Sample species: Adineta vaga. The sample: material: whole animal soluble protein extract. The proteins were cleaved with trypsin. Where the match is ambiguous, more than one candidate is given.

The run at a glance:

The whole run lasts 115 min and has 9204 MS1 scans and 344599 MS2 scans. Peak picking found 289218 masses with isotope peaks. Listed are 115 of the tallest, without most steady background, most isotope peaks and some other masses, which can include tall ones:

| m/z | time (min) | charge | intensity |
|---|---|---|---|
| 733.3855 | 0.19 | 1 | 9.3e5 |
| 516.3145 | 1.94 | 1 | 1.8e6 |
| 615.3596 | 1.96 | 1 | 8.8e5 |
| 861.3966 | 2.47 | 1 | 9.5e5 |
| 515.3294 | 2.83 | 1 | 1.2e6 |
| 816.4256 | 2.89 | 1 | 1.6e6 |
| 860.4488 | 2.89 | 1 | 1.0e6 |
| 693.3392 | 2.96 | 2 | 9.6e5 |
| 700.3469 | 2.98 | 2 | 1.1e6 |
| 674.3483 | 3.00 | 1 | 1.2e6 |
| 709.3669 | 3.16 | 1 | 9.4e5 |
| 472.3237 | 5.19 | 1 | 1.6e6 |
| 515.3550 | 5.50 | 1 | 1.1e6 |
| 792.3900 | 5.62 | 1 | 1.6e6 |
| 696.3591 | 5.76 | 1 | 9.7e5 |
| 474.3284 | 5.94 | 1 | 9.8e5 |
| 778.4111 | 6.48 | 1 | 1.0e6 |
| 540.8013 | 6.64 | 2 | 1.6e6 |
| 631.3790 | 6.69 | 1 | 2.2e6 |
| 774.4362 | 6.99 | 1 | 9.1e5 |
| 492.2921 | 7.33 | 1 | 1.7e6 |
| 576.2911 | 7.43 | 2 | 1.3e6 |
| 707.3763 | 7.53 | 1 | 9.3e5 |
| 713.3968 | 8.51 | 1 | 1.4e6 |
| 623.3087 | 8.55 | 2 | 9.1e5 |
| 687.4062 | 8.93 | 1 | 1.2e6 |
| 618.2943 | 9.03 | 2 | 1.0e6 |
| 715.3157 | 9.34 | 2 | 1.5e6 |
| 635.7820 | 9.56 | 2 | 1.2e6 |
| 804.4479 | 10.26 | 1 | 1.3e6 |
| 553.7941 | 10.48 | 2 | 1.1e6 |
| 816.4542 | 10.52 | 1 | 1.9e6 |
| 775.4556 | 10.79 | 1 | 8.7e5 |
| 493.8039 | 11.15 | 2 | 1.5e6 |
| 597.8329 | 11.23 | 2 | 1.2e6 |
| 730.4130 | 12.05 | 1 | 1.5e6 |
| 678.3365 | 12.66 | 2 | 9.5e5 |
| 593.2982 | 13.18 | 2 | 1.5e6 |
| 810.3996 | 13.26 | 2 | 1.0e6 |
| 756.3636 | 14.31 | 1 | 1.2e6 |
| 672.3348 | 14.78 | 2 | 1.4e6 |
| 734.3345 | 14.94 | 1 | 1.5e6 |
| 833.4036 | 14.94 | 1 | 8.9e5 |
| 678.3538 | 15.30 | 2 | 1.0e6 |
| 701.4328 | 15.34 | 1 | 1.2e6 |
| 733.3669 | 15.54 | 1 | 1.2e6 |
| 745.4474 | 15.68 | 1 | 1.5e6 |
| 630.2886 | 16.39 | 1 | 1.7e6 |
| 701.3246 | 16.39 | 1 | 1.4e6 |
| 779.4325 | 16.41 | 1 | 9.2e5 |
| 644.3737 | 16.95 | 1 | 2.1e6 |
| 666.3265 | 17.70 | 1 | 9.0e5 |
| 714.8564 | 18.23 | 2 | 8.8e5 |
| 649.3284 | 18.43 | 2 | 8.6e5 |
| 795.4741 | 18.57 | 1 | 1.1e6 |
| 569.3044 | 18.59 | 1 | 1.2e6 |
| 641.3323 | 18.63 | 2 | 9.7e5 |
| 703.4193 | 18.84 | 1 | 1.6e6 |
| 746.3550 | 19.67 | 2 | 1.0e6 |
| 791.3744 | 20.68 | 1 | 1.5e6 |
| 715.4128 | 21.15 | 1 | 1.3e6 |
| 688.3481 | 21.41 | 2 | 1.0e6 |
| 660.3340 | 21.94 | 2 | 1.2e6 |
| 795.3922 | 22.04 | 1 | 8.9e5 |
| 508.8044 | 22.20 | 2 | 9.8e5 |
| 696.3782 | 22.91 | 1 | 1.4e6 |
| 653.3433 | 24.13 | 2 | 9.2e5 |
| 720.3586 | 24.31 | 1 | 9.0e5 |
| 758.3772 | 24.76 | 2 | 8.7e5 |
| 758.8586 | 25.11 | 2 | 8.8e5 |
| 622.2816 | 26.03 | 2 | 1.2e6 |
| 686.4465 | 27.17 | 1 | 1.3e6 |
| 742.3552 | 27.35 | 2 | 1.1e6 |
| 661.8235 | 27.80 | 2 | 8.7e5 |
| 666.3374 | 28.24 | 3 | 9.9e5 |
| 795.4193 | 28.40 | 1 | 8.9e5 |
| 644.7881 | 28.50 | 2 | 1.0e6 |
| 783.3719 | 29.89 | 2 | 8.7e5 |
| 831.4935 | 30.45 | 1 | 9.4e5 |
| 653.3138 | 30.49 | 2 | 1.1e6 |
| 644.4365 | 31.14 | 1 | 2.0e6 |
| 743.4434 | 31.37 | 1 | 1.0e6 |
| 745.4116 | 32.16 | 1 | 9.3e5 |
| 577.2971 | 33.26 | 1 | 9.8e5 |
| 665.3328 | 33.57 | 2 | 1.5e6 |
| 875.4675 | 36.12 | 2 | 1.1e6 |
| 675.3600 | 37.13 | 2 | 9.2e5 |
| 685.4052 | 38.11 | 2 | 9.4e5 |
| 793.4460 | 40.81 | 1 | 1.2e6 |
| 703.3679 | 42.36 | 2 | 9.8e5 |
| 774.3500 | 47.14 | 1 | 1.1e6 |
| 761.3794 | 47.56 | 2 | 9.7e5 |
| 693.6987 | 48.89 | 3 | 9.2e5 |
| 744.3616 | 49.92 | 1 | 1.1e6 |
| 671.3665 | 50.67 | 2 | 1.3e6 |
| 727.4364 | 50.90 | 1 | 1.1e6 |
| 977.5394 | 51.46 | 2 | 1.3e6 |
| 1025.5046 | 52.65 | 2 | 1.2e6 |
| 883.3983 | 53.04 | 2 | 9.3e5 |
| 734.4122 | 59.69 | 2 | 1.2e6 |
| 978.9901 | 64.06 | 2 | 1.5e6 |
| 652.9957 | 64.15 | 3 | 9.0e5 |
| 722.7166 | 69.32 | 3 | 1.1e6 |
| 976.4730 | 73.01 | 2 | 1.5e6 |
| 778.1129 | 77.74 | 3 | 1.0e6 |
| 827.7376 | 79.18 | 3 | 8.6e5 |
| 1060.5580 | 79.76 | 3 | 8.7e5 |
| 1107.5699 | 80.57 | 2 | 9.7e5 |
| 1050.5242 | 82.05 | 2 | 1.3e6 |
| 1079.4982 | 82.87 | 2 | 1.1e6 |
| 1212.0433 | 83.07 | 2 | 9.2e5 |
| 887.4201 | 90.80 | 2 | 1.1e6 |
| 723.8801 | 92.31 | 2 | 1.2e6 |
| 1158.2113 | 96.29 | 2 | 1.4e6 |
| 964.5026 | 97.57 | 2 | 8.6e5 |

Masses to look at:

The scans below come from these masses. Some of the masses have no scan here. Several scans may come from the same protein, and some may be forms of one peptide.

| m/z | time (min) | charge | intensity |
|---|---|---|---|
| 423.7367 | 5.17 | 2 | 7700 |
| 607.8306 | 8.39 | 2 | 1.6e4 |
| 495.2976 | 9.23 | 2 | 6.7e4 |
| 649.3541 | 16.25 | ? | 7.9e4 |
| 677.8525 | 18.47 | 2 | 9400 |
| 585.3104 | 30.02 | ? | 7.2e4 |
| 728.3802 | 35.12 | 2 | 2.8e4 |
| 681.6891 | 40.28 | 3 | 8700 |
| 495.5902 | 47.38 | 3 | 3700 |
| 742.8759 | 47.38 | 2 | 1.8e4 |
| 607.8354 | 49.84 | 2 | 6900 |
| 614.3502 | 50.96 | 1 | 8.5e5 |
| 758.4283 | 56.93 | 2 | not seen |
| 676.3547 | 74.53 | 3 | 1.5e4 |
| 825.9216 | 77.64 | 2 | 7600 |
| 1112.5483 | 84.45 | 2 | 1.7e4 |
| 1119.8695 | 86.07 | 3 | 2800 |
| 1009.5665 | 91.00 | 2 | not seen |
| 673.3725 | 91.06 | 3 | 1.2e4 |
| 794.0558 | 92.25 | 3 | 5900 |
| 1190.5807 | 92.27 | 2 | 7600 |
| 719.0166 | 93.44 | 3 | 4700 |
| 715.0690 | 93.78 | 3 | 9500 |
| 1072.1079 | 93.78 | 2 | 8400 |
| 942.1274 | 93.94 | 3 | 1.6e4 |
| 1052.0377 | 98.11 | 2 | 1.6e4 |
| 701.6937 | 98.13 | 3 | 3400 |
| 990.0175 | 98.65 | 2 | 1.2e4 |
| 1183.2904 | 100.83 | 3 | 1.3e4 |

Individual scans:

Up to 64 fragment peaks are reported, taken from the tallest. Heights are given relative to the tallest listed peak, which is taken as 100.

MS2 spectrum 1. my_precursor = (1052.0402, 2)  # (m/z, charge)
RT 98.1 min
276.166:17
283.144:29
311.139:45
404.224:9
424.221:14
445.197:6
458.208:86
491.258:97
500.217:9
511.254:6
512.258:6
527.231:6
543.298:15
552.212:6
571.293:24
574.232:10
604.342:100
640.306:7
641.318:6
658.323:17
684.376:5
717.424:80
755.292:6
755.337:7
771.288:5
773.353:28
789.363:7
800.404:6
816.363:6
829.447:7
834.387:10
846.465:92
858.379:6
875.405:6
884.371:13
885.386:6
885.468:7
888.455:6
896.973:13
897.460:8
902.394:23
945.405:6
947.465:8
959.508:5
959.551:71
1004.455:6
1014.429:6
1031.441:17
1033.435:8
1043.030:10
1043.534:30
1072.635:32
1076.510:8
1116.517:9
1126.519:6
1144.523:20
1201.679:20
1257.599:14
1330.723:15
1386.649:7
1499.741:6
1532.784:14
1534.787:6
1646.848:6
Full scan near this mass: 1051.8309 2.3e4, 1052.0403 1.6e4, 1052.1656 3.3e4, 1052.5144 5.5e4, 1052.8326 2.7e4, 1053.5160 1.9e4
Annotation:
m/z 276.17: y2
m/z 404.22: y3
m/z 491.26: y4
m/z 604.34: y5
m/z 717.42: y6
m/z 846.47: y7
m/z 959.55: y8
m/z 1072.64: y9
m/z 1201.68: y10
m/z 1330.72: y11
m/z 1532.78: y13
m/z 896.97: y15^2
m/z 311.14: b2
m/z 458.21: b3
m/z 571.29: b4
m/z 658.32: b5
m/z 773.35: b6
m/z 902.39: b7
m/z 1031.44: b8
m/z 1144.52: b9
m/z 1257.60: b10
m/z 1386.65: b11
m/z 1499.74: b12
m/z 829.45: y7-NH3
m/z 888.46: y15-NH3^2
m/z 640.31: b5-H2O
m/z 755.34: b6-H2O
m/z 884.37: b7-H2O
m/z 1126.52: b9-H2O
m/z 283.14: a2
m/z 543.30: a4
m/z 1043.03: prec-H2O^2
m/z 1043.53: prec-NH3^2
m/z 424.22: int YFL
m/z 511.25: int YFLS
Candidate peptides:
  FYFLSDEELLEILSQTR (secure)
Protein: AAA+ ATPase domain-containing protein (EDS130_LOCUS13316, A0A814K4U0, Adineta ricciae)

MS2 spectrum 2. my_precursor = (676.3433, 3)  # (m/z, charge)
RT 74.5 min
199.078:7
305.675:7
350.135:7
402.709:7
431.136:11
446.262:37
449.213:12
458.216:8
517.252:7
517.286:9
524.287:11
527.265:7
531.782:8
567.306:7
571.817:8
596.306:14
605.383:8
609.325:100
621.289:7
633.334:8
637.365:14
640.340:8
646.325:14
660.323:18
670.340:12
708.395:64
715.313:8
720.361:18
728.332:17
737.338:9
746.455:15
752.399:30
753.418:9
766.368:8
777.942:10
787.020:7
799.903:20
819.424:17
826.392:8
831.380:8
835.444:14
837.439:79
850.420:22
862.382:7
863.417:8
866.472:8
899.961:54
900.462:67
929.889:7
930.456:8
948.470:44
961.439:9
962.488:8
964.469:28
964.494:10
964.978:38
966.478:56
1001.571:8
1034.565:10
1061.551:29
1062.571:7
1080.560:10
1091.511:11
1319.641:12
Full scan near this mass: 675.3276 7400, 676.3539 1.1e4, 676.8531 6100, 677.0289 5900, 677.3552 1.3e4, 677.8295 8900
Annotation:
m/z 446.26: y4
m/z 609.33: y5
m/z 708.40: y6
m/z 837.44: y7
m/z 966.48: y8
m/z 799.90: y13^2
m/z 850.42: y14^2
m/z 899.96: y15^2
m/z 819.42: b7
m/z 948.47: b8
m/z 1061.55: b9
m/z 1319.64: b11
m/z 660.32: b11^2
m/z 930.46: b8-H2O
m/z 670.34: prec-H2O^3
m/z 350.14: int YGE
m/z 900.46: y15^2 iso1
Candidate peptides:
  VEVTKFDELEEVYGELK (secure)
Protein: AAA+ ATPase domain-containing protein (EDS130_LOCUS13316, A0A814K4U0, Adineta ricciae)

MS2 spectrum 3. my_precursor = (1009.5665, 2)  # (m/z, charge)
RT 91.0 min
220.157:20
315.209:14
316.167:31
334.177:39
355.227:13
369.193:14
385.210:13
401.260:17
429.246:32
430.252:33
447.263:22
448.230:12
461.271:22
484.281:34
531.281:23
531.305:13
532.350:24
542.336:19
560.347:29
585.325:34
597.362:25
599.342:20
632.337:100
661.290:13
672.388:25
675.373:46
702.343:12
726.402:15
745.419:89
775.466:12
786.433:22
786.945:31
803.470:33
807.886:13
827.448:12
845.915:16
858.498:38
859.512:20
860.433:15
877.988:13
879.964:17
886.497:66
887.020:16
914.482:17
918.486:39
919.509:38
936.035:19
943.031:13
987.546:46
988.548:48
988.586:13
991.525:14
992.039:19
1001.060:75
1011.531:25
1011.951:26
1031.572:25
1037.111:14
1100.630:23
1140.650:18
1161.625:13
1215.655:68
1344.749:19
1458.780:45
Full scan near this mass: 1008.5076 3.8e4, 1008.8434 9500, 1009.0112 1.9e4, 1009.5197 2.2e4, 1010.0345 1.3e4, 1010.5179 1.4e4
Annotation:
m/z 531.28: y4
m/z 632.34: y5
m/z 745.42: y6
m/z 858.50: y7
m/z 987.55: y8
m/z 1100.63: y9
m/z 1215.66: y10
m/z 672.39: y11^2
m/z 1458.78: y12
m/z 786.43: y13^2
m/z 886.50: y15^2
m/z 936.04: y16^2
m/z 334.18: b3
m/z 447.26: b4
m/z 560.35: b5
m/z 675.37: b6
m/z 803.47: b7
m/z 918.49: b8
m/z 1031.57: b9
m/z 877.99: y15-NH3^2
m/z 316.17: b3-H2O
m/z 429.25: b4-H2O
m/z 542.34: b5-H2O
m/z 532.35: a5
m/z 1001.06: prec-NH3^2
m/z 988.55: y8 iso1
Candidate peptides:
  FVSLLDKDIEILTQEVR (secure)
Protein: AAA+ ATPase domain-containing protein (EDS130_LOCUS13316, A0A814K4U0, Adineta ricciae)
Another precursor seems to contribute: EAIAVLEPMLNDAVNYVR, charge 2, m/z 1009.02; its peaks: b4 385.21, b5 484.28, b6 597.36, b7 726.40

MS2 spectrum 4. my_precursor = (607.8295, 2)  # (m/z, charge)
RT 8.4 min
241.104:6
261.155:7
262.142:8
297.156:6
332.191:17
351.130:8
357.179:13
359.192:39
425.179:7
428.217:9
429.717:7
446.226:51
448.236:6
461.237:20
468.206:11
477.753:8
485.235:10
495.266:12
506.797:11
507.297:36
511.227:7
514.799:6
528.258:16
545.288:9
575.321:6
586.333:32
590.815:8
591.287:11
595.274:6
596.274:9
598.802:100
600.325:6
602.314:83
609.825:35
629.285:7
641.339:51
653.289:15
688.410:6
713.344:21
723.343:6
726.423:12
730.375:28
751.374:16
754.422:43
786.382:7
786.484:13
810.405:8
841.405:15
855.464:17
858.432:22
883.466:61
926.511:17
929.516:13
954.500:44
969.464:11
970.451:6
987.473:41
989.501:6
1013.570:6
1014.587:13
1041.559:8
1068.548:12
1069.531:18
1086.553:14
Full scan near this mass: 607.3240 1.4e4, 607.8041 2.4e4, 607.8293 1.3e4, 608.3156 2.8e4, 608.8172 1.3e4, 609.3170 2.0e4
Annotation:
m/z 261.16: y2
m/z 332.19: y3
m/z 461.24: y4
m/z 528.26: b4
m/z 641.34: b5
m/z 754.42: b6
m/z 883.47: b7
m/z 954.50: b8
m/z 477.75: b8^2
m/z 1068.55: b9
m/z 511.23: b4-NH3
m/z 726.42: a6
m/z 855.46: a7
m/z 926.51: a8
m/z 428.22: int IEAN
Candidate peptides:
  NRQELIEANK (secure)
Protein: AAA+ ATPase domain-containing protein (EDS130_LOCUS13316, A0A814K4U0, Adineta ricciae)

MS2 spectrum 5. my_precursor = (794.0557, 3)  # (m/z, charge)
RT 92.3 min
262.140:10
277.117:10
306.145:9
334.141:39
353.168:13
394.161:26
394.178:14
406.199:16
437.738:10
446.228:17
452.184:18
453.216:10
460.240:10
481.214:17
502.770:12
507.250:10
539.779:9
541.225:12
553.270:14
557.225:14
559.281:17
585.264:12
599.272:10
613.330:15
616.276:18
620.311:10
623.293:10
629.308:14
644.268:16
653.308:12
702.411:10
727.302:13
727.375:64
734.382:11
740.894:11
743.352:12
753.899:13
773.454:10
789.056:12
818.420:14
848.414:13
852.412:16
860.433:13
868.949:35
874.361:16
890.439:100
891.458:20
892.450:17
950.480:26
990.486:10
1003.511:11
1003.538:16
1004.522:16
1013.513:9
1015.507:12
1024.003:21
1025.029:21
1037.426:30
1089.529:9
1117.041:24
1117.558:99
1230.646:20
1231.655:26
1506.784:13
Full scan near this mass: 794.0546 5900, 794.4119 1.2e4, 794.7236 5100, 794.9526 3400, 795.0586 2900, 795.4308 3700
Annotation:
m/z 262.14: y2
m/z 613.33: y5
m/z 727.38: y6
m/z 890.44: y7
m/z 1003.51: y8
m/z 1117.56: y9
m/z 559.28: y9^2
m/z 1230.65: y10
m/z 1506.78: y12
m/z 753.90: y12^2
m/z 818.42: y13^2
m/z 868.95: y14^2
m/z 950.48: y15^2
m/z 1024.00: y16^2
m/z 1117.04: y18^2
m/z 334.14: b3
m/z 481.21: b4
m/z 644.27: b5
m/z 874.36: b7
m/z 1037.43: b8
m/z 860.43: y14-NH3^2
m/z 1015.51: y16-NH3^2
m/z 727.30: b6-H2O
m/z 306.15: a3
m/z 453.22: a4
m/z 616.28: a5
m/z 277.12: int EF
m/z 394.16: int YTE
m/z 406.20: int EYL
m/z 541.23: int EFYT
m/z 557.23: int YTEY
m/z 1231.66: y10 iso1
Candidate peptides:
  FGEFYTEYLLNLYNTHIDK (secure)
Protein: a variant or close relative of AAA+ ATPase domain-containing protein (EDS130_LOCUS13316, A0A814K4U0, Adineta ricciae)

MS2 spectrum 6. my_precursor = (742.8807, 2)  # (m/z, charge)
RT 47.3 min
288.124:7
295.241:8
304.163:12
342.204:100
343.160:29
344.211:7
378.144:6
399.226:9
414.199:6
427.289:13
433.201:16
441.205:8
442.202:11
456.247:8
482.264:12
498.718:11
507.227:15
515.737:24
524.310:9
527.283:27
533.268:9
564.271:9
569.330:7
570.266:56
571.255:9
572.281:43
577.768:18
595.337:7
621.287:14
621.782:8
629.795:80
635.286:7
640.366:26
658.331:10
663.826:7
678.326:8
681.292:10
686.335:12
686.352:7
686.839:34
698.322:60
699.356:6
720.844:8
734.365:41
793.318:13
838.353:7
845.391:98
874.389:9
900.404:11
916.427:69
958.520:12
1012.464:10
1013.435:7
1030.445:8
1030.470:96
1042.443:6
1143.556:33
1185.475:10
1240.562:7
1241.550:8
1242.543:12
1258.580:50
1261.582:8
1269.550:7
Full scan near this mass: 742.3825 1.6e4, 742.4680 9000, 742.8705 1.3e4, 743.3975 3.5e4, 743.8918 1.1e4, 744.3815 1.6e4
Annotation:
m/z 304.16: y2
m/z 433.20: y3
m/z 570.27: y4
m/z 698.32: y5
m/z 845.39: y6
m/z 916.43: y7
m/z 1030.47: y8
m/z 515.74: y8^2
m/z 1143.56: y9
m/z 572.28: y9^2
m/z 1258.58: y10
m/z 629.80: y10^2
m/z 686.34: y11^2
m/z 342.20: b3
m/z 569.33: b5
m/z 640.37: b6
m/z 681.29: y5-NH3
m/z 1012.46: y8-H2O
m/z 1013.44: y8-NH3
m/z 507.23: y8-NH3^2
m/z 1240.56: y10-H2O
m/z 1241.55: y10-NH3
m/z 621.29: y10-NH3^2
m/z 734.37: prec-NH3^2
m/z 343.16: int DIN
m/z 414.20: int DINA
m/z 456.25: int IDIN
m/z 1242.54: y10-NH3 iso1
Candidate peptides:
  LIDINAFQHEER (secure)
Protein: AAA+ ATPase domain-containing protein (EDS130_LOCUS13316, A0A814K4U0, Adineta ricciae)

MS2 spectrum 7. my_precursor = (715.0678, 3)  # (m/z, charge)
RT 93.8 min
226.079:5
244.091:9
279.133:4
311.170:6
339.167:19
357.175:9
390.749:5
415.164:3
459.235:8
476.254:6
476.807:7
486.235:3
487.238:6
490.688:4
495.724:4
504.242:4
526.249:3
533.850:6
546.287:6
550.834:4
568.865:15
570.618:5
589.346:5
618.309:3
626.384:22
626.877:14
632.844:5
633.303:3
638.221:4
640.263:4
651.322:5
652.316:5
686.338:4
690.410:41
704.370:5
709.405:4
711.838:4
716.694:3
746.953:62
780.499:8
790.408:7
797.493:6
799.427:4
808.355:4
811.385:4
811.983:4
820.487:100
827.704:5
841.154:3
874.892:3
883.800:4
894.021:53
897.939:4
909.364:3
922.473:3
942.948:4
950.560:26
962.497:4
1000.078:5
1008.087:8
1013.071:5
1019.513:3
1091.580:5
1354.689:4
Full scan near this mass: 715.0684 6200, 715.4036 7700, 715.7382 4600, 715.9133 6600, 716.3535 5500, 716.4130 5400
Annotation:
m/z 476.81: y8^2
m/z 568.87: y10^2
m/z 626.38: y11^2
m/z 690.41: y12^2
m/z 746.95: y13^2
m/z 820.49: y14^2
m/z 894.02: y15^2
m/z 950.56: y16^2
m/z 244.09: b2
m/z 357.18: b3
m/z 504.24: b4
m/z 651.32: b5
m/z 811.98: y14-NH3^2
m/z 226.08: b2-H2O
m/z 339.17: b3-H2O
m/z 486.24: b4-H2O
m/z 633.30: b5-H2O
m/z 476.25: a4
m/z 709.41: prec-NH3^3
Candidate peptides:
  ENLFFLQDALRPALLNIR (probable)
Protein: AAA+ ATPase domain-containing protein (EDS130_LOCUS13316, A0A814K4U0, Adineta ricciae)

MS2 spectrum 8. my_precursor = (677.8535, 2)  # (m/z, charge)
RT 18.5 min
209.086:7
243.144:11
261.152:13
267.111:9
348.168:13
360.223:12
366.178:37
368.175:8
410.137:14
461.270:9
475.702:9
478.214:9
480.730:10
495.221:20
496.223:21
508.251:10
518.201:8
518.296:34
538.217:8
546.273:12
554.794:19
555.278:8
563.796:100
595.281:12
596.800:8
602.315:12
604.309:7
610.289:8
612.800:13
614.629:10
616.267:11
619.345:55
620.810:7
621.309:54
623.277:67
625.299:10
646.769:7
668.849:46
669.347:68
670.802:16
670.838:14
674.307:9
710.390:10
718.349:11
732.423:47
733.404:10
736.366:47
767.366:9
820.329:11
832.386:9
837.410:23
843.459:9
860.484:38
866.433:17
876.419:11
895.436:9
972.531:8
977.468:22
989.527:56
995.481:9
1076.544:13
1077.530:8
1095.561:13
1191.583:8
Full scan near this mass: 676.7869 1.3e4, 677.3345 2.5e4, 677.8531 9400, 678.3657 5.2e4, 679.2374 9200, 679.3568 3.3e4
Annotation:
m/z 261.15: y2
m/z 360.22: y3
m/z 461.27: y4
m/z 518.30: y5
m/z 619.35: y6
m/z 732.42: y7
m/z 860.48: y8
m/z 989.53: y9
m/z 563.80: y10^2
m/z 621.31: y11^2
m/z 366.18: b3
m/z 495.22: b4
m/z 623.28: b5
m/z 736.37: b6
m/z 837.41: b7
m/z 995.48: b9
m/z 243.14: y2-H2O
m/z 602.32: y6-NH3
m/z 843.46: y8-NH3
m/z 554.79: y10-H2O^2
m/z 555.28: y10-NH3^2
m/z 612.80: y11-NH3^2
m/z 348.17: b3-H2O
m/z 718.35: b6-H2O
m/z 876.42: b8-H2O
m/z 977.47: b9-H2O
m/z 1076.54: b10-H2O
m/z 1077.53: b10-NH3
m/z 595.28: a5
m/z 668.85: prec-H2O^2
m/z 669.35: prec-NH3^2
m/z 267.11: int HE
m/z 508.25: int HEQL
Candidate peptides:
  LDHEQLTGTVNK (secure)
Protein: AAA+ ATPase domain-containing protein (EDS130_LOCUS13316, A0A814K4U0, Adineta ricciae)

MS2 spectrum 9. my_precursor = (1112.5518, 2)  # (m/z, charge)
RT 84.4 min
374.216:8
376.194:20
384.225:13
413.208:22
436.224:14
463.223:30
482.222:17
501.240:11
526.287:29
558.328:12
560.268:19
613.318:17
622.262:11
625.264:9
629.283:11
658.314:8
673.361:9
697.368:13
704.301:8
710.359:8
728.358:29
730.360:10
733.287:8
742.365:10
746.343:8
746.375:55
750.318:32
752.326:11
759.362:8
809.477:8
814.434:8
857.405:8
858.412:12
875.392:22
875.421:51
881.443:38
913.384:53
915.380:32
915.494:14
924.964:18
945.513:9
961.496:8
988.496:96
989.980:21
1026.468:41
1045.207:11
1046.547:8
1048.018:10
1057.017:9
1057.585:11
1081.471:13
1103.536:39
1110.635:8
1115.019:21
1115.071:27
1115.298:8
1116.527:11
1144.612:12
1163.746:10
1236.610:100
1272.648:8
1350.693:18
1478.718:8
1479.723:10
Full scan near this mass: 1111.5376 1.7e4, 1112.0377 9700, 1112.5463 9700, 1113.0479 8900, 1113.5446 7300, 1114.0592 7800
Annotation: none made
Candidate peptides: none found

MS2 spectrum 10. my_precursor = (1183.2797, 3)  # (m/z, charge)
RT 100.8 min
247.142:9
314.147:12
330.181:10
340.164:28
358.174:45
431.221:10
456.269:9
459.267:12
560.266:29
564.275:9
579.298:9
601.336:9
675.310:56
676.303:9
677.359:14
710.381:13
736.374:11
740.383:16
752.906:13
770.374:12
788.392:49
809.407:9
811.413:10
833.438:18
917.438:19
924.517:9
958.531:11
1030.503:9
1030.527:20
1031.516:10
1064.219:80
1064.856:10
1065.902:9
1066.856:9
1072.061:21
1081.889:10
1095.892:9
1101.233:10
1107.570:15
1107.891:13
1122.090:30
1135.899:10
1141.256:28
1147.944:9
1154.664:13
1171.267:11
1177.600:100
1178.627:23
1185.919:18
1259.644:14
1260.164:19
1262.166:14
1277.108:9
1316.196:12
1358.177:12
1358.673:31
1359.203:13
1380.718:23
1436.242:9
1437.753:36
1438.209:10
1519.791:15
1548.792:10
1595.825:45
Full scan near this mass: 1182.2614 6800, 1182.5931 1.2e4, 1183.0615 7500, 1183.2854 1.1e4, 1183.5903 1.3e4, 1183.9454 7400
Annotation:
m/z 740.38: y6
m/z 811.41: y7
m/z 924.52: y8
m/z 1122.09: y20^2
m/z 1259.64: y22^2
m/z 1316.20: y23^2
m/z 1380.72: y24^2
m/z 1595.83: y28^2
m/z 358.17: b4
m/z 675.31: b7
m/z 788.39: b8
m/z 917.44: b9
m/z 1030.53: b10
m/z 1177.60: b11
m/z 340.16: b4-H2O
m/z 770.37: b8-H2O
Candidate peptides:
  AGTQPGYLELFQTNNALLDQIQHALASYLETK (probable)
Protein: AAA+ ATPase domain-containing protein (EDS130_LOCUS13316, A0A814K4U0, Adineta ricciae)

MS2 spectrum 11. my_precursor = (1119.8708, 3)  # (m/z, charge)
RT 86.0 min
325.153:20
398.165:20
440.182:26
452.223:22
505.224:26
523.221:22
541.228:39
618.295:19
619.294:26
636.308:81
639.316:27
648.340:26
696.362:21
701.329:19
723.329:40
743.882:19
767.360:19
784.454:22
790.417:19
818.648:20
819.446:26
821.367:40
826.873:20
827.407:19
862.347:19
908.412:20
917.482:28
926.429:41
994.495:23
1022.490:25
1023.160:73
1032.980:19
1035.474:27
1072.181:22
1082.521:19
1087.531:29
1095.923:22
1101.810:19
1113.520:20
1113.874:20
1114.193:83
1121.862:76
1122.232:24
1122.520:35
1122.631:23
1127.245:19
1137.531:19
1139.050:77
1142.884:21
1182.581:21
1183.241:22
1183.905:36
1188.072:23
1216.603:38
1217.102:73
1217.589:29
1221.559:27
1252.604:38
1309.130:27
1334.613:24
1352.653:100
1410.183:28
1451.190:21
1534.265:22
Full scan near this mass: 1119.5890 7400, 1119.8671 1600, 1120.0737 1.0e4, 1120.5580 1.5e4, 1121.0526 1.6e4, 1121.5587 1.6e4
Annotation:
m/z 1188.07: y20^2
m/z 1216.60: y21^2
m/z 1309.13: y23^2
m/z 1352.65: y24^2
m/z 440.18: b3
m/z 541.23: b4
m/z 926.43: b8
m/z 1082.52: b10
m/z 639.32: y11-NH3^2
m/z 1451.19: y26-NH3^2
m/z 523.22: b4-H2O
m/z 636.31: b5-H2O
m/z 723.33: b6-H2O
m/z 908.41: b8-H2O
m/z 1137.53: b20-H2O^2
m/z 1113.87: prec-H2O^3
m/z 1114.19: prec-NH3^3
m/z 1217.10: y21^2 iso1
Candidate peptides:
  EYFTISNAGVSYYRPGEEVEFTPLENFAK (probable)
Protein: AAA+ ATPase domain-containing protein (EDS130_LOCUS13316, A0A814K4U0, Adineta ricciae)

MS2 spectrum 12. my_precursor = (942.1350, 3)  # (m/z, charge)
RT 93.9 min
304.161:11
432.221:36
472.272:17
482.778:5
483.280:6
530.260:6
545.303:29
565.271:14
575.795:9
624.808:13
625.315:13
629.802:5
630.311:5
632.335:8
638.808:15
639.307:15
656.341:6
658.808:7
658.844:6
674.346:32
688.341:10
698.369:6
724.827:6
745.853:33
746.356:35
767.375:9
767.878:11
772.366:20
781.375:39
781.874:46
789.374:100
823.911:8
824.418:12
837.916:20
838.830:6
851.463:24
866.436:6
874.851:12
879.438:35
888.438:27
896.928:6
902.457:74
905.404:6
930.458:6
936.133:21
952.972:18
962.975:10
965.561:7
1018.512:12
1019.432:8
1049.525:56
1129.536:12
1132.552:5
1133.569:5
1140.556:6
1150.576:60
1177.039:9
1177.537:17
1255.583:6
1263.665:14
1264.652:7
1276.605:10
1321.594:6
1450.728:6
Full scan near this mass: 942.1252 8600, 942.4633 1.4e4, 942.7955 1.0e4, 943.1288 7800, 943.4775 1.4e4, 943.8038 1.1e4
Annotation:
m/z 304.16: y2
m/z 432.22: y3
m/z 545.30: y4
m/z 674.35: y5
m/z 789.37: y6
m/z 902.46: y7
m/z 1049.53: y8
m/z 1150.58: y9
m/z 575.80: y9^2
m/z 1263.67: y10
m/z 632.34: y10^2
m/z 472.27: b4
m/z 698.37: b6
m/z 1129.54: b10
m/z 565.27: b10^2
m/z 1276.61: b11
m/z 638.81: b11^2
m/z 688.34: b12^2
m/z 745.85: b13^2
m/z 781.38: b14^2
m/z 837.92: b15^2
m/z 888.44: b16^2
m/z 1018.51: b18^2
m/z 1140.56: b20^2
m/z 656.34: y5-H2O
m/z 1132.55: y9-H2O
m/z 658.84: y11-H2O^2
m/z 629.80: b11-H2O^2
m/z 772.37: b14-H2O^2
m/z 879.44: b16-H2O^2
m/z 952.97: b17-H2O^2
m/z 936.13: prec-H2O^3
m/z 639.31: b11^2 iso1
m/z 746.36: b13^2 iso1
m/z 781.87: b14^2 iso1
Candidate peptides:
  LETKPESTND(me)FVDALTFLDEIQER (favoured)
  LETKPE(me)STNDFVDALTFLDEIQER (outside chance)
Protein: a variant or close relative of AAA+ ATPase domain-containing protein (EDS130_LOCUS13316, A0A814K4U0, Adineta ricciae), if the peptide is right

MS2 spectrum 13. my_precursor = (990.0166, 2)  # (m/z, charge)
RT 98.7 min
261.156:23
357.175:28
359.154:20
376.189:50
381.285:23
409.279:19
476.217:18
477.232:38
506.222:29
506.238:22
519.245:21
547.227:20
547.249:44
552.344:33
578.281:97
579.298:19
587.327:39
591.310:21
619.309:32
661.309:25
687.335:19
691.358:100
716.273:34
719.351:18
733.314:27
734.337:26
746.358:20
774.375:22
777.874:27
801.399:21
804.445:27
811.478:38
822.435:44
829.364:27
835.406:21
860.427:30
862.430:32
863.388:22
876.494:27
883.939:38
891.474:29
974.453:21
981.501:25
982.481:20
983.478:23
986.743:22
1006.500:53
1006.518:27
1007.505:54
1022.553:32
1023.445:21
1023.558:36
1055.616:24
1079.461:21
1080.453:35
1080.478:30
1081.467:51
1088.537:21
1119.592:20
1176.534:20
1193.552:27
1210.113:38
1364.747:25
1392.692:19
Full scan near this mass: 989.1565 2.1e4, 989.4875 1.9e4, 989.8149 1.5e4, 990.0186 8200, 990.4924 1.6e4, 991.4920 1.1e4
Annotation:
m/z 261.16: y2
m/z 376.19: y3
m/z 477.23: y4
m/z 578.28: y5
m/z 691.36: y6
m/z 804.45: y7
m/z 891.47: y8
m/z 1006.50: y9
m/z 1119.59: y10
m/z 1392.69: y12
m/z 883.94: y15^2
m/z 587.33: b5
m/z 860.43: b7
m/z 1088.54: b9
m/z 359.15: y3-NH3
m/z 409.28: b4-H2O
m/z 981.50: prec-NH3^2
m/z 1007.51: y9 iso1
Candidate peptides:
  VITLC(cam)C(cam)LIDSLLTTDNK (secure)
Protein: a variant or close relative of AAA+ ATPase domain-containing protein (EDS130_LOCUS13316, A0A814K4U0, Adineta ricciae)
Another precursor seems to contribute: NAFDVGEAGLGLLTNSLVLGC(cam)DC(cam)LGEIR, charge 3, m/z 988.49; its peaks: b5 547.25, b7 733.31, b10 974.45, y9 1079.46

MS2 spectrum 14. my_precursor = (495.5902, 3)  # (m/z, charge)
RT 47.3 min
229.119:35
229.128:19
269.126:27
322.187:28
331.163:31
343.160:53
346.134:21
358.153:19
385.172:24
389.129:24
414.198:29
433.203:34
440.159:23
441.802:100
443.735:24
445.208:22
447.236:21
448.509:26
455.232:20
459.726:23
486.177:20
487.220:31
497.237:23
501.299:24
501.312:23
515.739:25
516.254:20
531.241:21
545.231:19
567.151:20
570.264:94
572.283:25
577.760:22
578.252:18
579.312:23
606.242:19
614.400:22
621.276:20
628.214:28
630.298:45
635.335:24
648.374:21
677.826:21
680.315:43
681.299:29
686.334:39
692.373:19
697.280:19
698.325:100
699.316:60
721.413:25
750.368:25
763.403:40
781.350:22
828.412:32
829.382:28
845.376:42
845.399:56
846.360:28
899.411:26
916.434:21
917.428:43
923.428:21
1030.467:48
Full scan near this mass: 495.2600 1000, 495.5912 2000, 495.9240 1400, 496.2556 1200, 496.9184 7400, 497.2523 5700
The same neutral mass as scan 6, in a different charge state and at about the same time. The peaks in common include scan 6's y4, y5, y6, y7, y8, y8^2, y9^2 and y11^2.
Annotation:
m/z 433.20: y3
m/z 570.26: y4
m/z 698.33: y5
m/z 845.40: y6
m/z 916.43: y7
m/z 1030.47: y8
m/z 515.74: y8^2
m/z 572.28: y9^2
m/z 686.33: y11^2
m/z 680.32: y5-H2O
m/z 681.30: y5-NH3
m/z 414.20: y6-H2O^2
m/z 899.41: y7-NH3
m/z 621.28: y10-NH3^2
m/z 677.83: y11-NH3^2
m/z 343.16: int DIN
Candidate peptides:
  LIDINAFQHEER (secure)
Protein: AAA+ ATPase domain-containing protein (EDS130_LOCUS13316, A0A814K4U0, Adineta ricciae)

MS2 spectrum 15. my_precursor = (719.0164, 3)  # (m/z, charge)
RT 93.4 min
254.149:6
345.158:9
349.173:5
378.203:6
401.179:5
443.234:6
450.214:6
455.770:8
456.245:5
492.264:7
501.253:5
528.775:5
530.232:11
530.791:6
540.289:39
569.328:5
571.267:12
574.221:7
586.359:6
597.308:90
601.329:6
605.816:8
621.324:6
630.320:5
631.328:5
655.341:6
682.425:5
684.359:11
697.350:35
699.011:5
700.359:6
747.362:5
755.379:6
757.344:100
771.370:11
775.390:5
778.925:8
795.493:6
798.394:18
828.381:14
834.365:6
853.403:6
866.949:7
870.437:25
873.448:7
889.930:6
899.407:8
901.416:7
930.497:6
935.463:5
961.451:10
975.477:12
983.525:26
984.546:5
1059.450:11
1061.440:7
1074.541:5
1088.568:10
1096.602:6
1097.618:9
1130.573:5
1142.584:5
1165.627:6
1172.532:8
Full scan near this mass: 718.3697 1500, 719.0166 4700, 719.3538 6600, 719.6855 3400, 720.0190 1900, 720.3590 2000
Annotation:
m/z 443.23: y5
m/z 540.29: y6
m/z 597.31: y7
m/z 757.34: y8
m/z 828.38: y9
m/z 899.41: y10
m/z 450.21: y10^2
m/z 1059.45: y11
m/z 530.23: y11^2
m/z 1172.53: y12
m/z 935.46: y18^2
m/z 771.37: b6
m/z 870.44: b7
m/z 983.53: b8
m/z 1096.60: b9
m/z 853.40: b7-NH3
m/z 345.16: int LC(cam)A
m/z 456.25: int IQDV
Candidate peptides:
  WVEIQDVILC(cam)AAC(cam)GPPGGGR (secure)
Protein: a variant or close relative of AAA+ ATPase domain-containing protein (EDS130_LOCUS13316, A0A814K4U0, Adineta ricciae)

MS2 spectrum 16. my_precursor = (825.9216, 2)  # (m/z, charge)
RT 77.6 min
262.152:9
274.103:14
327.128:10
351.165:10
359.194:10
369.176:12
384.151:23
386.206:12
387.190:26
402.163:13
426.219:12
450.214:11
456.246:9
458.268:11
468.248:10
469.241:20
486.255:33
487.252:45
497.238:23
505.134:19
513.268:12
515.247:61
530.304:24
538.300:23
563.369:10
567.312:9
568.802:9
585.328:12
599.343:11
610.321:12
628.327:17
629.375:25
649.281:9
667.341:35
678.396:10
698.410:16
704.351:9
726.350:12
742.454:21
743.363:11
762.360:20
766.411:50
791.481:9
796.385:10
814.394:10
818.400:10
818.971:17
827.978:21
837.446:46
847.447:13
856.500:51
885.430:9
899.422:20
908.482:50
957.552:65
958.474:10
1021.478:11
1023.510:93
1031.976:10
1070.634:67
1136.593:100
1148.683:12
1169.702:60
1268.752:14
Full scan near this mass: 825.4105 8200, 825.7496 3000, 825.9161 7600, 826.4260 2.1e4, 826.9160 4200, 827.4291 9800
Annotation: none made
Candidate peptides: unidentified

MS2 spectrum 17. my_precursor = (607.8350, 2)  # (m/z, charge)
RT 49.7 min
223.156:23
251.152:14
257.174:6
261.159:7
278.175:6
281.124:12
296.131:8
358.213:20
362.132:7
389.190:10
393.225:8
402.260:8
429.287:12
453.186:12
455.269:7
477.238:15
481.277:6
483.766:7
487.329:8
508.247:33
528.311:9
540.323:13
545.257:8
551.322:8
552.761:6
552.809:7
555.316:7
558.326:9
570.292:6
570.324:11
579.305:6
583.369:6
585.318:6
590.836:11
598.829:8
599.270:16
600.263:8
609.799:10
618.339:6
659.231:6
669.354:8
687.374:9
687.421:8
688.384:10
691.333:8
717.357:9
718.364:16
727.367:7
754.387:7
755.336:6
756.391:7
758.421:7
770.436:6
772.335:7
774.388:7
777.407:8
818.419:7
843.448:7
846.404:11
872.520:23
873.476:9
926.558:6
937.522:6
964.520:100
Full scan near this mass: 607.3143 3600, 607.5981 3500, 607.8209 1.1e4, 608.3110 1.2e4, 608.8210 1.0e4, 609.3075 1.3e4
Annotation:
m/z 508.25: y4
m/z 754.39: y6
m/z 964.52: y8
m/z 251.15: b2
m/z 937.52: b8
m/z 389.19: y3-H2O
m/z 223.16: a2
m/z 598.83: prec-H2O^2
m/z 358.21: int PLF
m/z 477.24: int FVTE
m/z 687.37: int PLFVTE
Candidate peptides:
  HIPLFVTEMK (uncertain)
Protein: AAA+ ATPase domain-containing protein (EDS130_LOCUS13316, A0A814K4U0, Adineta ricciae), if the peptide is right

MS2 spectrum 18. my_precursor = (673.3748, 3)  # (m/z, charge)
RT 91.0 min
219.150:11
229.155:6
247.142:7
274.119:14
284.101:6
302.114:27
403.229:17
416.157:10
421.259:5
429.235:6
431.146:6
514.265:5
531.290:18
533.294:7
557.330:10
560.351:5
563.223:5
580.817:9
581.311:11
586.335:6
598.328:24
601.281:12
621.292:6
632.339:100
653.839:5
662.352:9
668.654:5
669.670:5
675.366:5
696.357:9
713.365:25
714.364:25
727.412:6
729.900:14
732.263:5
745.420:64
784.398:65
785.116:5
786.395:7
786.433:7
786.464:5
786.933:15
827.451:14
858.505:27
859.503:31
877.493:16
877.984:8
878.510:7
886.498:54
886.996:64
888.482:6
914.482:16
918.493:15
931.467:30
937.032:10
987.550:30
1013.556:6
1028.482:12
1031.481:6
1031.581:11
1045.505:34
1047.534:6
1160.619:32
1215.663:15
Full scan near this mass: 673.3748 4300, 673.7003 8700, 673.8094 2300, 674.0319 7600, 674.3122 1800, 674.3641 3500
The same neutral mass as scan 3, at another charge and at about the same time. Shared peaks include that scan's y4, y5, y6, y7, y8, y10, y13^2 and y15^2.
Annotation:
m/z 403.23: y3
m/z 531.29: y4
m/z 632.34: y5
m/z 745.42: y6
m/z 858.51: y7
m/z 987.55: y8
m/z 1215.66: y10
m/z 729.90: y12^2
m/z 786.43: y13^2
m/z 886.50: y15^2
m/z 247.14: b2
m/z 560.35: b5
m/z 675.37: b6
m/z 918.49: b8
m/z 1031.58: b9
m/z 1160.62: b10
m/z 580.82: b10^2
m/z 514.27: y4-NH3
m/z 727.41: y6-H2O
m/z 877.49: y15-H2O^2
m/z 877.98: y15-NH3^2
m/z 1013.56: b9-H2O
m/z 219.15: a2
m/z 429.24: int SLLD
m/z 887.00: y15^2 iso1
Candidate peptides:
  FVSLLDKDIEILTQEVR (secure)
Protein: AAA+ ATPase domain-containing protein (EDS130_LOCUS13316, A0A814K4U0, Adineta ricciae)

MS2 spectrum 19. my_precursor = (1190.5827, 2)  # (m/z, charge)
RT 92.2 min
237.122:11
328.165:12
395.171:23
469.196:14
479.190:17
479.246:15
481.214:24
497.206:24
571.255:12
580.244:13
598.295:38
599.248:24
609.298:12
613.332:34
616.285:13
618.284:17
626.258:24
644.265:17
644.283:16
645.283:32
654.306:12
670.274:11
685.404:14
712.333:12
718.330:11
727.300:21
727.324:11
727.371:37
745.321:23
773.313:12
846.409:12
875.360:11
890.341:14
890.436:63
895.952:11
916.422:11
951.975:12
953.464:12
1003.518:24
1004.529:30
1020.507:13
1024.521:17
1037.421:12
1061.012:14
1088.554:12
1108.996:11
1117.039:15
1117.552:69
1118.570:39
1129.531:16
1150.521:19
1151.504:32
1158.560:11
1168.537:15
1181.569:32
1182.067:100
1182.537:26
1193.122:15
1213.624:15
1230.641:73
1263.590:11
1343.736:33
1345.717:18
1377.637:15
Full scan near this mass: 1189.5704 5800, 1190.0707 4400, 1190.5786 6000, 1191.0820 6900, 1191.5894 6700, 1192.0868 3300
The same neutral mass as scan 5, at another charge and at about the same time. The peaks in common include that scan's b8, y5, y6, y7, y8, y9, y10 and y18^2.
Annotation:
m/z 613.33: y5
m/z 727.37: y6
m/z 890.44: y7
m/z 1003.52: y8
m/z 1117.55: y9
m/z 1230.64: y10
m/z 1343.74: y11
m/z 1088.55: y17^2
m/z 1117.04: y18^2
m/z 481.21: b4
m/z 644.27: b5
m/z 745.32: b6
m/z 1037.42: b8
m/z 1150.52: b9
m/z 1263.59: b10
m/z 1377.64: b11
m/z 1213.62: y10-NH3
m/z 626.26: b5-H2O
m/z 727.30: b6-H2O
m/z 1109.00: b18-NH3^2
m/z 1181.57: prec-H2O^2
m/z 1182.07: prec-NH3^2
m/z 497.21: int GEFY
m/z 1004.53: y8 iso1
Candidate peptides:
  FGEFYTEYLLNLYNTHIDK (secure)
Protein: a variant or close relative of AAA+ ATPase domain-containing protein (EDS130_LOCUS13316, A0A814K4U0, Adineta ricciae)

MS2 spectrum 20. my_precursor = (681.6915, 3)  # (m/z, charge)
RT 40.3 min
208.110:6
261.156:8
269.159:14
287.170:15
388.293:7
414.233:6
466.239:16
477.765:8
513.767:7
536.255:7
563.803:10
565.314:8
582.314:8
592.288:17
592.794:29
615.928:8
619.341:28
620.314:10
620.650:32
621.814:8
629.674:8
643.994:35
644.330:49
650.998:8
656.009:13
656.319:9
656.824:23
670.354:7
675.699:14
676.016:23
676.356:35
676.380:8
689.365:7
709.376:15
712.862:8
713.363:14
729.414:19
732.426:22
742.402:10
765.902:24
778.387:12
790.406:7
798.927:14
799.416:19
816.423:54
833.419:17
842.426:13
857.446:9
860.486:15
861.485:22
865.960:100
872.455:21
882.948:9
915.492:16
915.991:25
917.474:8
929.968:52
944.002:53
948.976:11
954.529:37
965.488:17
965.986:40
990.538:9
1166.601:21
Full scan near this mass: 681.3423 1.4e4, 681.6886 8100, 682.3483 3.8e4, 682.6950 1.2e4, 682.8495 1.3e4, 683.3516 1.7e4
Annotation: none made
Candidate peptides: no confident match

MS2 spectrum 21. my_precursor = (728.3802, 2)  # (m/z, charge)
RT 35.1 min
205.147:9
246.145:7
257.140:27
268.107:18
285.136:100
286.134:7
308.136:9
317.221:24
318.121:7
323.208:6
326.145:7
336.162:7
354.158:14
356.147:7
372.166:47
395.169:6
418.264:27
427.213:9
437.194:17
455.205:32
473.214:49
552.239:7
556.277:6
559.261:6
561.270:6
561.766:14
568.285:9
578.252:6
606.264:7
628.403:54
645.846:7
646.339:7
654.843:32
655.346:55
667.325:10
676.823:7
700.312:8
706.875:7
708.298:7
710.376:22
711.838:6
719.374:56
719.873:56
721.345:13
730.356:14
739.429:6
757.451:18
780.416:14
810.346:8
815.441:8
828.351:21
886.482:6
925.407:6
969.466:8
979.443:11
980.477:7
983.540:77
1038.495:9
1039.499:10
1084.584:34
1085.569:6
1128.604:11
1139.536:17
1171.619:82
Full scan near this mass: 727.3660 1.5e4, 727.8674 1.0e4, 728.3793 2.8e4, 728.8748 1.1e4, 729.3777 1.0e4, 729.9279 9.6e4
Annotation:
m/z 317.22: y3
m/z 418.26: y4
m/z 628.40: y6
m/z 757.45: y7
m/z 886.48: y8
m/z 1171.62: y11
m/z 654.84: y12^2
m/z 285.14: b2
m/z 828.35: b7
m/z 925.41: b8
m/z 1038.50: b9
m/z 1139.54: b10
m/z 739.43: y7-H2O
m/z 645.85: y12-H2O^2
m/z 646.34: y12-NH3^2
m/z 810.35: b7-H2O
m/z 561.27: b10-H2O^2
m/z 257.14: a2
m/z 719.37: prec-H2O^2
m/z 719.87: prec-NH3^2
m/z 356.15: int EEP
m/z 1039.50: b9 iso1
Candidate peptides:
  FHP(ox)TAEEPLTLGK (favoured)
Protein: AAA+ ATPase domain-containing protein (EDS130_LOCUS13316, A0A814K4U0, Adineta ricciae), if the peptide is right

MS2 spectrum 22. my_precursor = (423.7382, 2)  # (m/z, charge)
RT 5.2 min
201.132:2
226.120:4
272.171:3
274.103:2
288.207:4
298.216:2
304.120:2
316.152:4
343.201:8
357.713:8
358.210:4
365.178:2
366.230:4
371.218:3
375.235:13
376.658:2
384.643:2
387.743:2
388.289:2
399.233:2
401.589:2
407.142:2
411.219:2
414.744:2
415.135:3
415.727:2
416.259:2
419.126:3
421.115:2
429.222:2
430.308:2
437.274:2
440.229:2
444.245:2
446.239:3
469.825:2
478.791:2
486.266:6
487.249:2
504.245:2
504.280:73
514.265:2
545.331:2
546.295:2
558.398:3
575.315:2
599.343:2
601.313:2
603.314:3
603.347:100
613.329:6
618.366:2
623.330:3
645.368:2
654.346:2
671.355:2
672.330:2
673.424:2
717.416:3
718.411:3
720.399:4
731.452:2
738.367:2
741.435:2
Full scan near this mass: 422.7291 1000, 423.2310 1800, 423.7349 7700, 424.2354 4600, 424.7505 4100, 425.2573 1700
Annotation:
m/z 288.21: y2
m/z 375.24: y3
m/z 504.28: y4
m/z 603.35: y5
m/z 731.45: y6
m/z 366.23: y6^2
m/z 343.20: b3
m/z 358.21: y3-NH3
m/z 486.27: y4-H2O
m/z 487.25: y4-NH3
m/z 357.71: y6-NH3^2
m/z 226.12: b2-H2O
m/z 654.35: b6-H2O
m/z 414.74: prec-H2O^2
m/z 316.15: int VES
Candidate peptides:
  DKVESLR (probable)
Protein: AAA+ ATPase domain-containing protein (EDS130_LOCUS13316, A0A814K4U0, Adineta ricciae)

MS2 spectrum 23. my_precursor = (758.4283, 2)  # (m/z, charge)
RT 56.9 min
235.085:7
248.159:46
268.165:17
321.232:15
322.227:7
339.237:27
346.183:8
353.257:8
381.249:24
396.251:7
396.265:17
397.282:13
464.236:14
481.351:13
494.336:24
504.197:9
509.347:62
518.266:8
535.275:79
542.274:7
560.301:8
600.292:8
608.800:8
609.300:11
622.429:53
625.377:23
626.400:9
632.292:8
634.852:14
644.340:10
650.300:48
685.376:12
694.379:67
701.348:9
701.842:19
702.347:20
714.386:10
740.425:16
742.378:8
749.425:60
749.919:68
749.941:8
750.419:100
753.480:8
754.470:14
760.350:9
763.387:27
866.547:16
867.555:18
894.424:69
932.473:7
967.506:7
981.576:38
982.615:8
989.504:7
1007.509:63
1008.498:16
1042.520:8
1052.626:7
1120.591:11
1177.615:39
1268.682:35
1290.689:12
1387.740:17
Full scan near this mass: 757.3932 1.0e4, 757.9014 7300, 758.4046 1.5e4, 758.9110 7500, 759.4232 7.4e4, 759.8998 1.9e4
Annotation:
m/z 248.16: y2
m/z 464.24: y4
m/z 535.28: y5
m/z 650.30: y6
m/z 763.39: y7
m/z 894.42: y8
m/z 1007.51: y9
m/z 1120.59: y10
m/z 1177.62: y11
m/z 1290.69: y12
m/z 1387.74: y13
m/z 694.38: y13^2
m/z 339.24: b3
m/z 396.27: b4
m/z 509.35: b5
m/z 622.43: b6
m/z 753.48: b7
m/z 866.55: b8
m/z 981.58: b9
m/z 1052.63: b10
m/z 1268.68: b12
m/z 634.85: b12^2
m/z 685.38: b13^2
m/z 632.29: y6-H2O
m/z 989.50: y9-H2O
m/z 321.23: b3-H2O
m/z 481.35: a5
m/z 749.43: prec-H2O^2
m/z 749.92: prec-NH3^2
m/z 268.17: int PLG
m/z 381.25: int PLGL
m/z 397.28: int LGLL
m/z 494.34: int PLGLL
m/z 625.38: int PLGLLM
m/z 750.42: prec-NH3^2 iso1
Candidate peptides:
  KPLGLLMIDATDTK (secure)
Protein: AAA+ ATPase domain-containing protein (EDS130_LOCUS13316, A0A814K4U0, Adineta ricciae)

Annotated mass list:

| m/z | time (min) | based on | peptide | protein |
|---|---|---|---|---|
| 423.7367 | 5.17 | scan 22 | DKVESLR | AAA+ ATPase domain-containing protein (A0A814K4U0) |
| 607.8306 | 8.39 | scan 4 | NRQELIEANK | AAA+ ATPase domain-containing protein (A0A814K4U0) |
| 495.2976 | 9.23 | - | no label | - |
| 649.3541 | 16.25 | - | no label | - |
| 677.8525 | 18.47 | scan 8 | LDHEQLTGTVNK | AAA+ ATPase domain-containing protein (A0A814K4U0) |
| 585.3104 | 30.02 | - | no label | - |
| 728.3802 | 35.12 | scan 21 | FHP(ox)TAEEPLTLGK (uncertain) | AAA+ ATPase domain-containing protein (A0A814K4U0), if the peptide is right |
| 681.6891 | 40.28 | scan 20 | no label | - |
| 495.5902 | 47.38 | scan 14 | LIDINAFQHEER | AAA+ ATPase domain-containing protein (A0A814K4U0) |
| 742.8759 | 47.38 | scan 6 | LIDINAFQHEER | AAA+ ATPase domain-containing protein (A0A814K4U0) |
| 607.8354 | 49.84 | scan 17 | HIPLFVTEMK (uncertain) | AAA+ ATPase domain-containing protein (A0A814K4U0), if the peptide is right |
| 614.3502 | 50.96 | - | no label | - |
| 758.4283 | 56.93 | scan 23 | KPLGLLMIDATDTK | AAA+ ATPase domain-containing protein (A0A814K4U0) |
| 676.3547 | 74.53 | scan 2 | VEVTKFDELEEVYGELK | AAA+ ATPase domain-containing protein (A0A814K4U0) |
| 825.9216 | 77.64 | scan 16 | no label | - |
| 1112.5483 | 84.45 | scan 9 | no label | - |
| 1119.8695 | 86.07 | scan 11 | EYFTISNAGVSYYRPGEEVEFTPLENFAK | AAA+ ATPase domain-containing protein (A0A814K4U0) |
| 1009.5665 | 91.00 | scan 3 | FVSLLDKDIEILTQEVR | AAA+ ATPase domain-containing protein (A0A814K4U0) |
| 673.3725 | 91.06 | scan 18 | FVSLLDKDIEILTQEVR | AAA+ ATPase domain-containing protein (A0A814K4U0) |
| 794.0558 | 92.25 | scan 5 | FGEFYTEYLLNLYNTHIDK | a variant or close relative of AAA+ ATPase domain-containing protein (A0A814K4U0) |
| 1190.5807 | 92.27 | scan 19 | FGEFYTEYLLNLYNTHIDK | a variant or close relative of AAA+ ATPase domain-containing protein (A0A814K4U0) |
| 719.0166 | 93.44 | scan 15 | WVEIQDVILC(cam)AAC(cam)GPPGGGR | a variant or close relative of AAA+ ATPase domain-containing protein (A0A814K4U0) |
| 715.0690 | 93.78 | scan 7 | ENLFFLQDALRPALLNIR | AAA+ ATPase domain-containing protein (A0A814K4U0) |
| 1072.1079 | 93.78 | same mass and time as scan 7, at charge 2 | ENLFFLQDALRPALLNIR | AAA+ ATPase domain-containing protein (A0A814K4U0) |
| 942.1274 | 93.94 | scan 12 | LETKPESTND(me)FVDALTFLDEIQER (uncertain) | a variant or close relative of AAA+ ATPase domain-containing protein (A0A814K4U0), if the peptide is right |
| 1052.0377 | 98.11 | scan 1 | FYFLSDEELLEILSQTR | AAA+ ATPase domain-containing protein (A0A814K4U0) |
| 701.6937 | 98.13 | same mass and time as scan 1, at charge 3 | FYFLSDEELLEILSQTR | AAA+ ATPase domain-containing protein (A0A814K4U0) |
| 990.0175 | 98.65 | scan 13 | VITLC(cam)C(cam)LIDSLLTTDNK | a variant or close relative of AAA+ ATPase domain-containing protein (A0A814K4U0) |
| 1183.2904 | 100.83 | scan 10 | AGTQPGYLELFQTNNALLDQIQHALASYLETK | AAA+ ATPase domain-containing protein (A0A814K4U0) |

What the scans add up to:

- Scans 1, 2, 3, 4, 5, 6, 7, 8, 10, 11, 13, 14, 15, 18, 19, 22 and 23: 14 peptides of AAA+ ATPase domain-containing protein (EDS130_LOCUS13316, A0A814K4U0, Adineta ricciae) or of its close relatives. Scans 12, 17 and 21 may belong here too.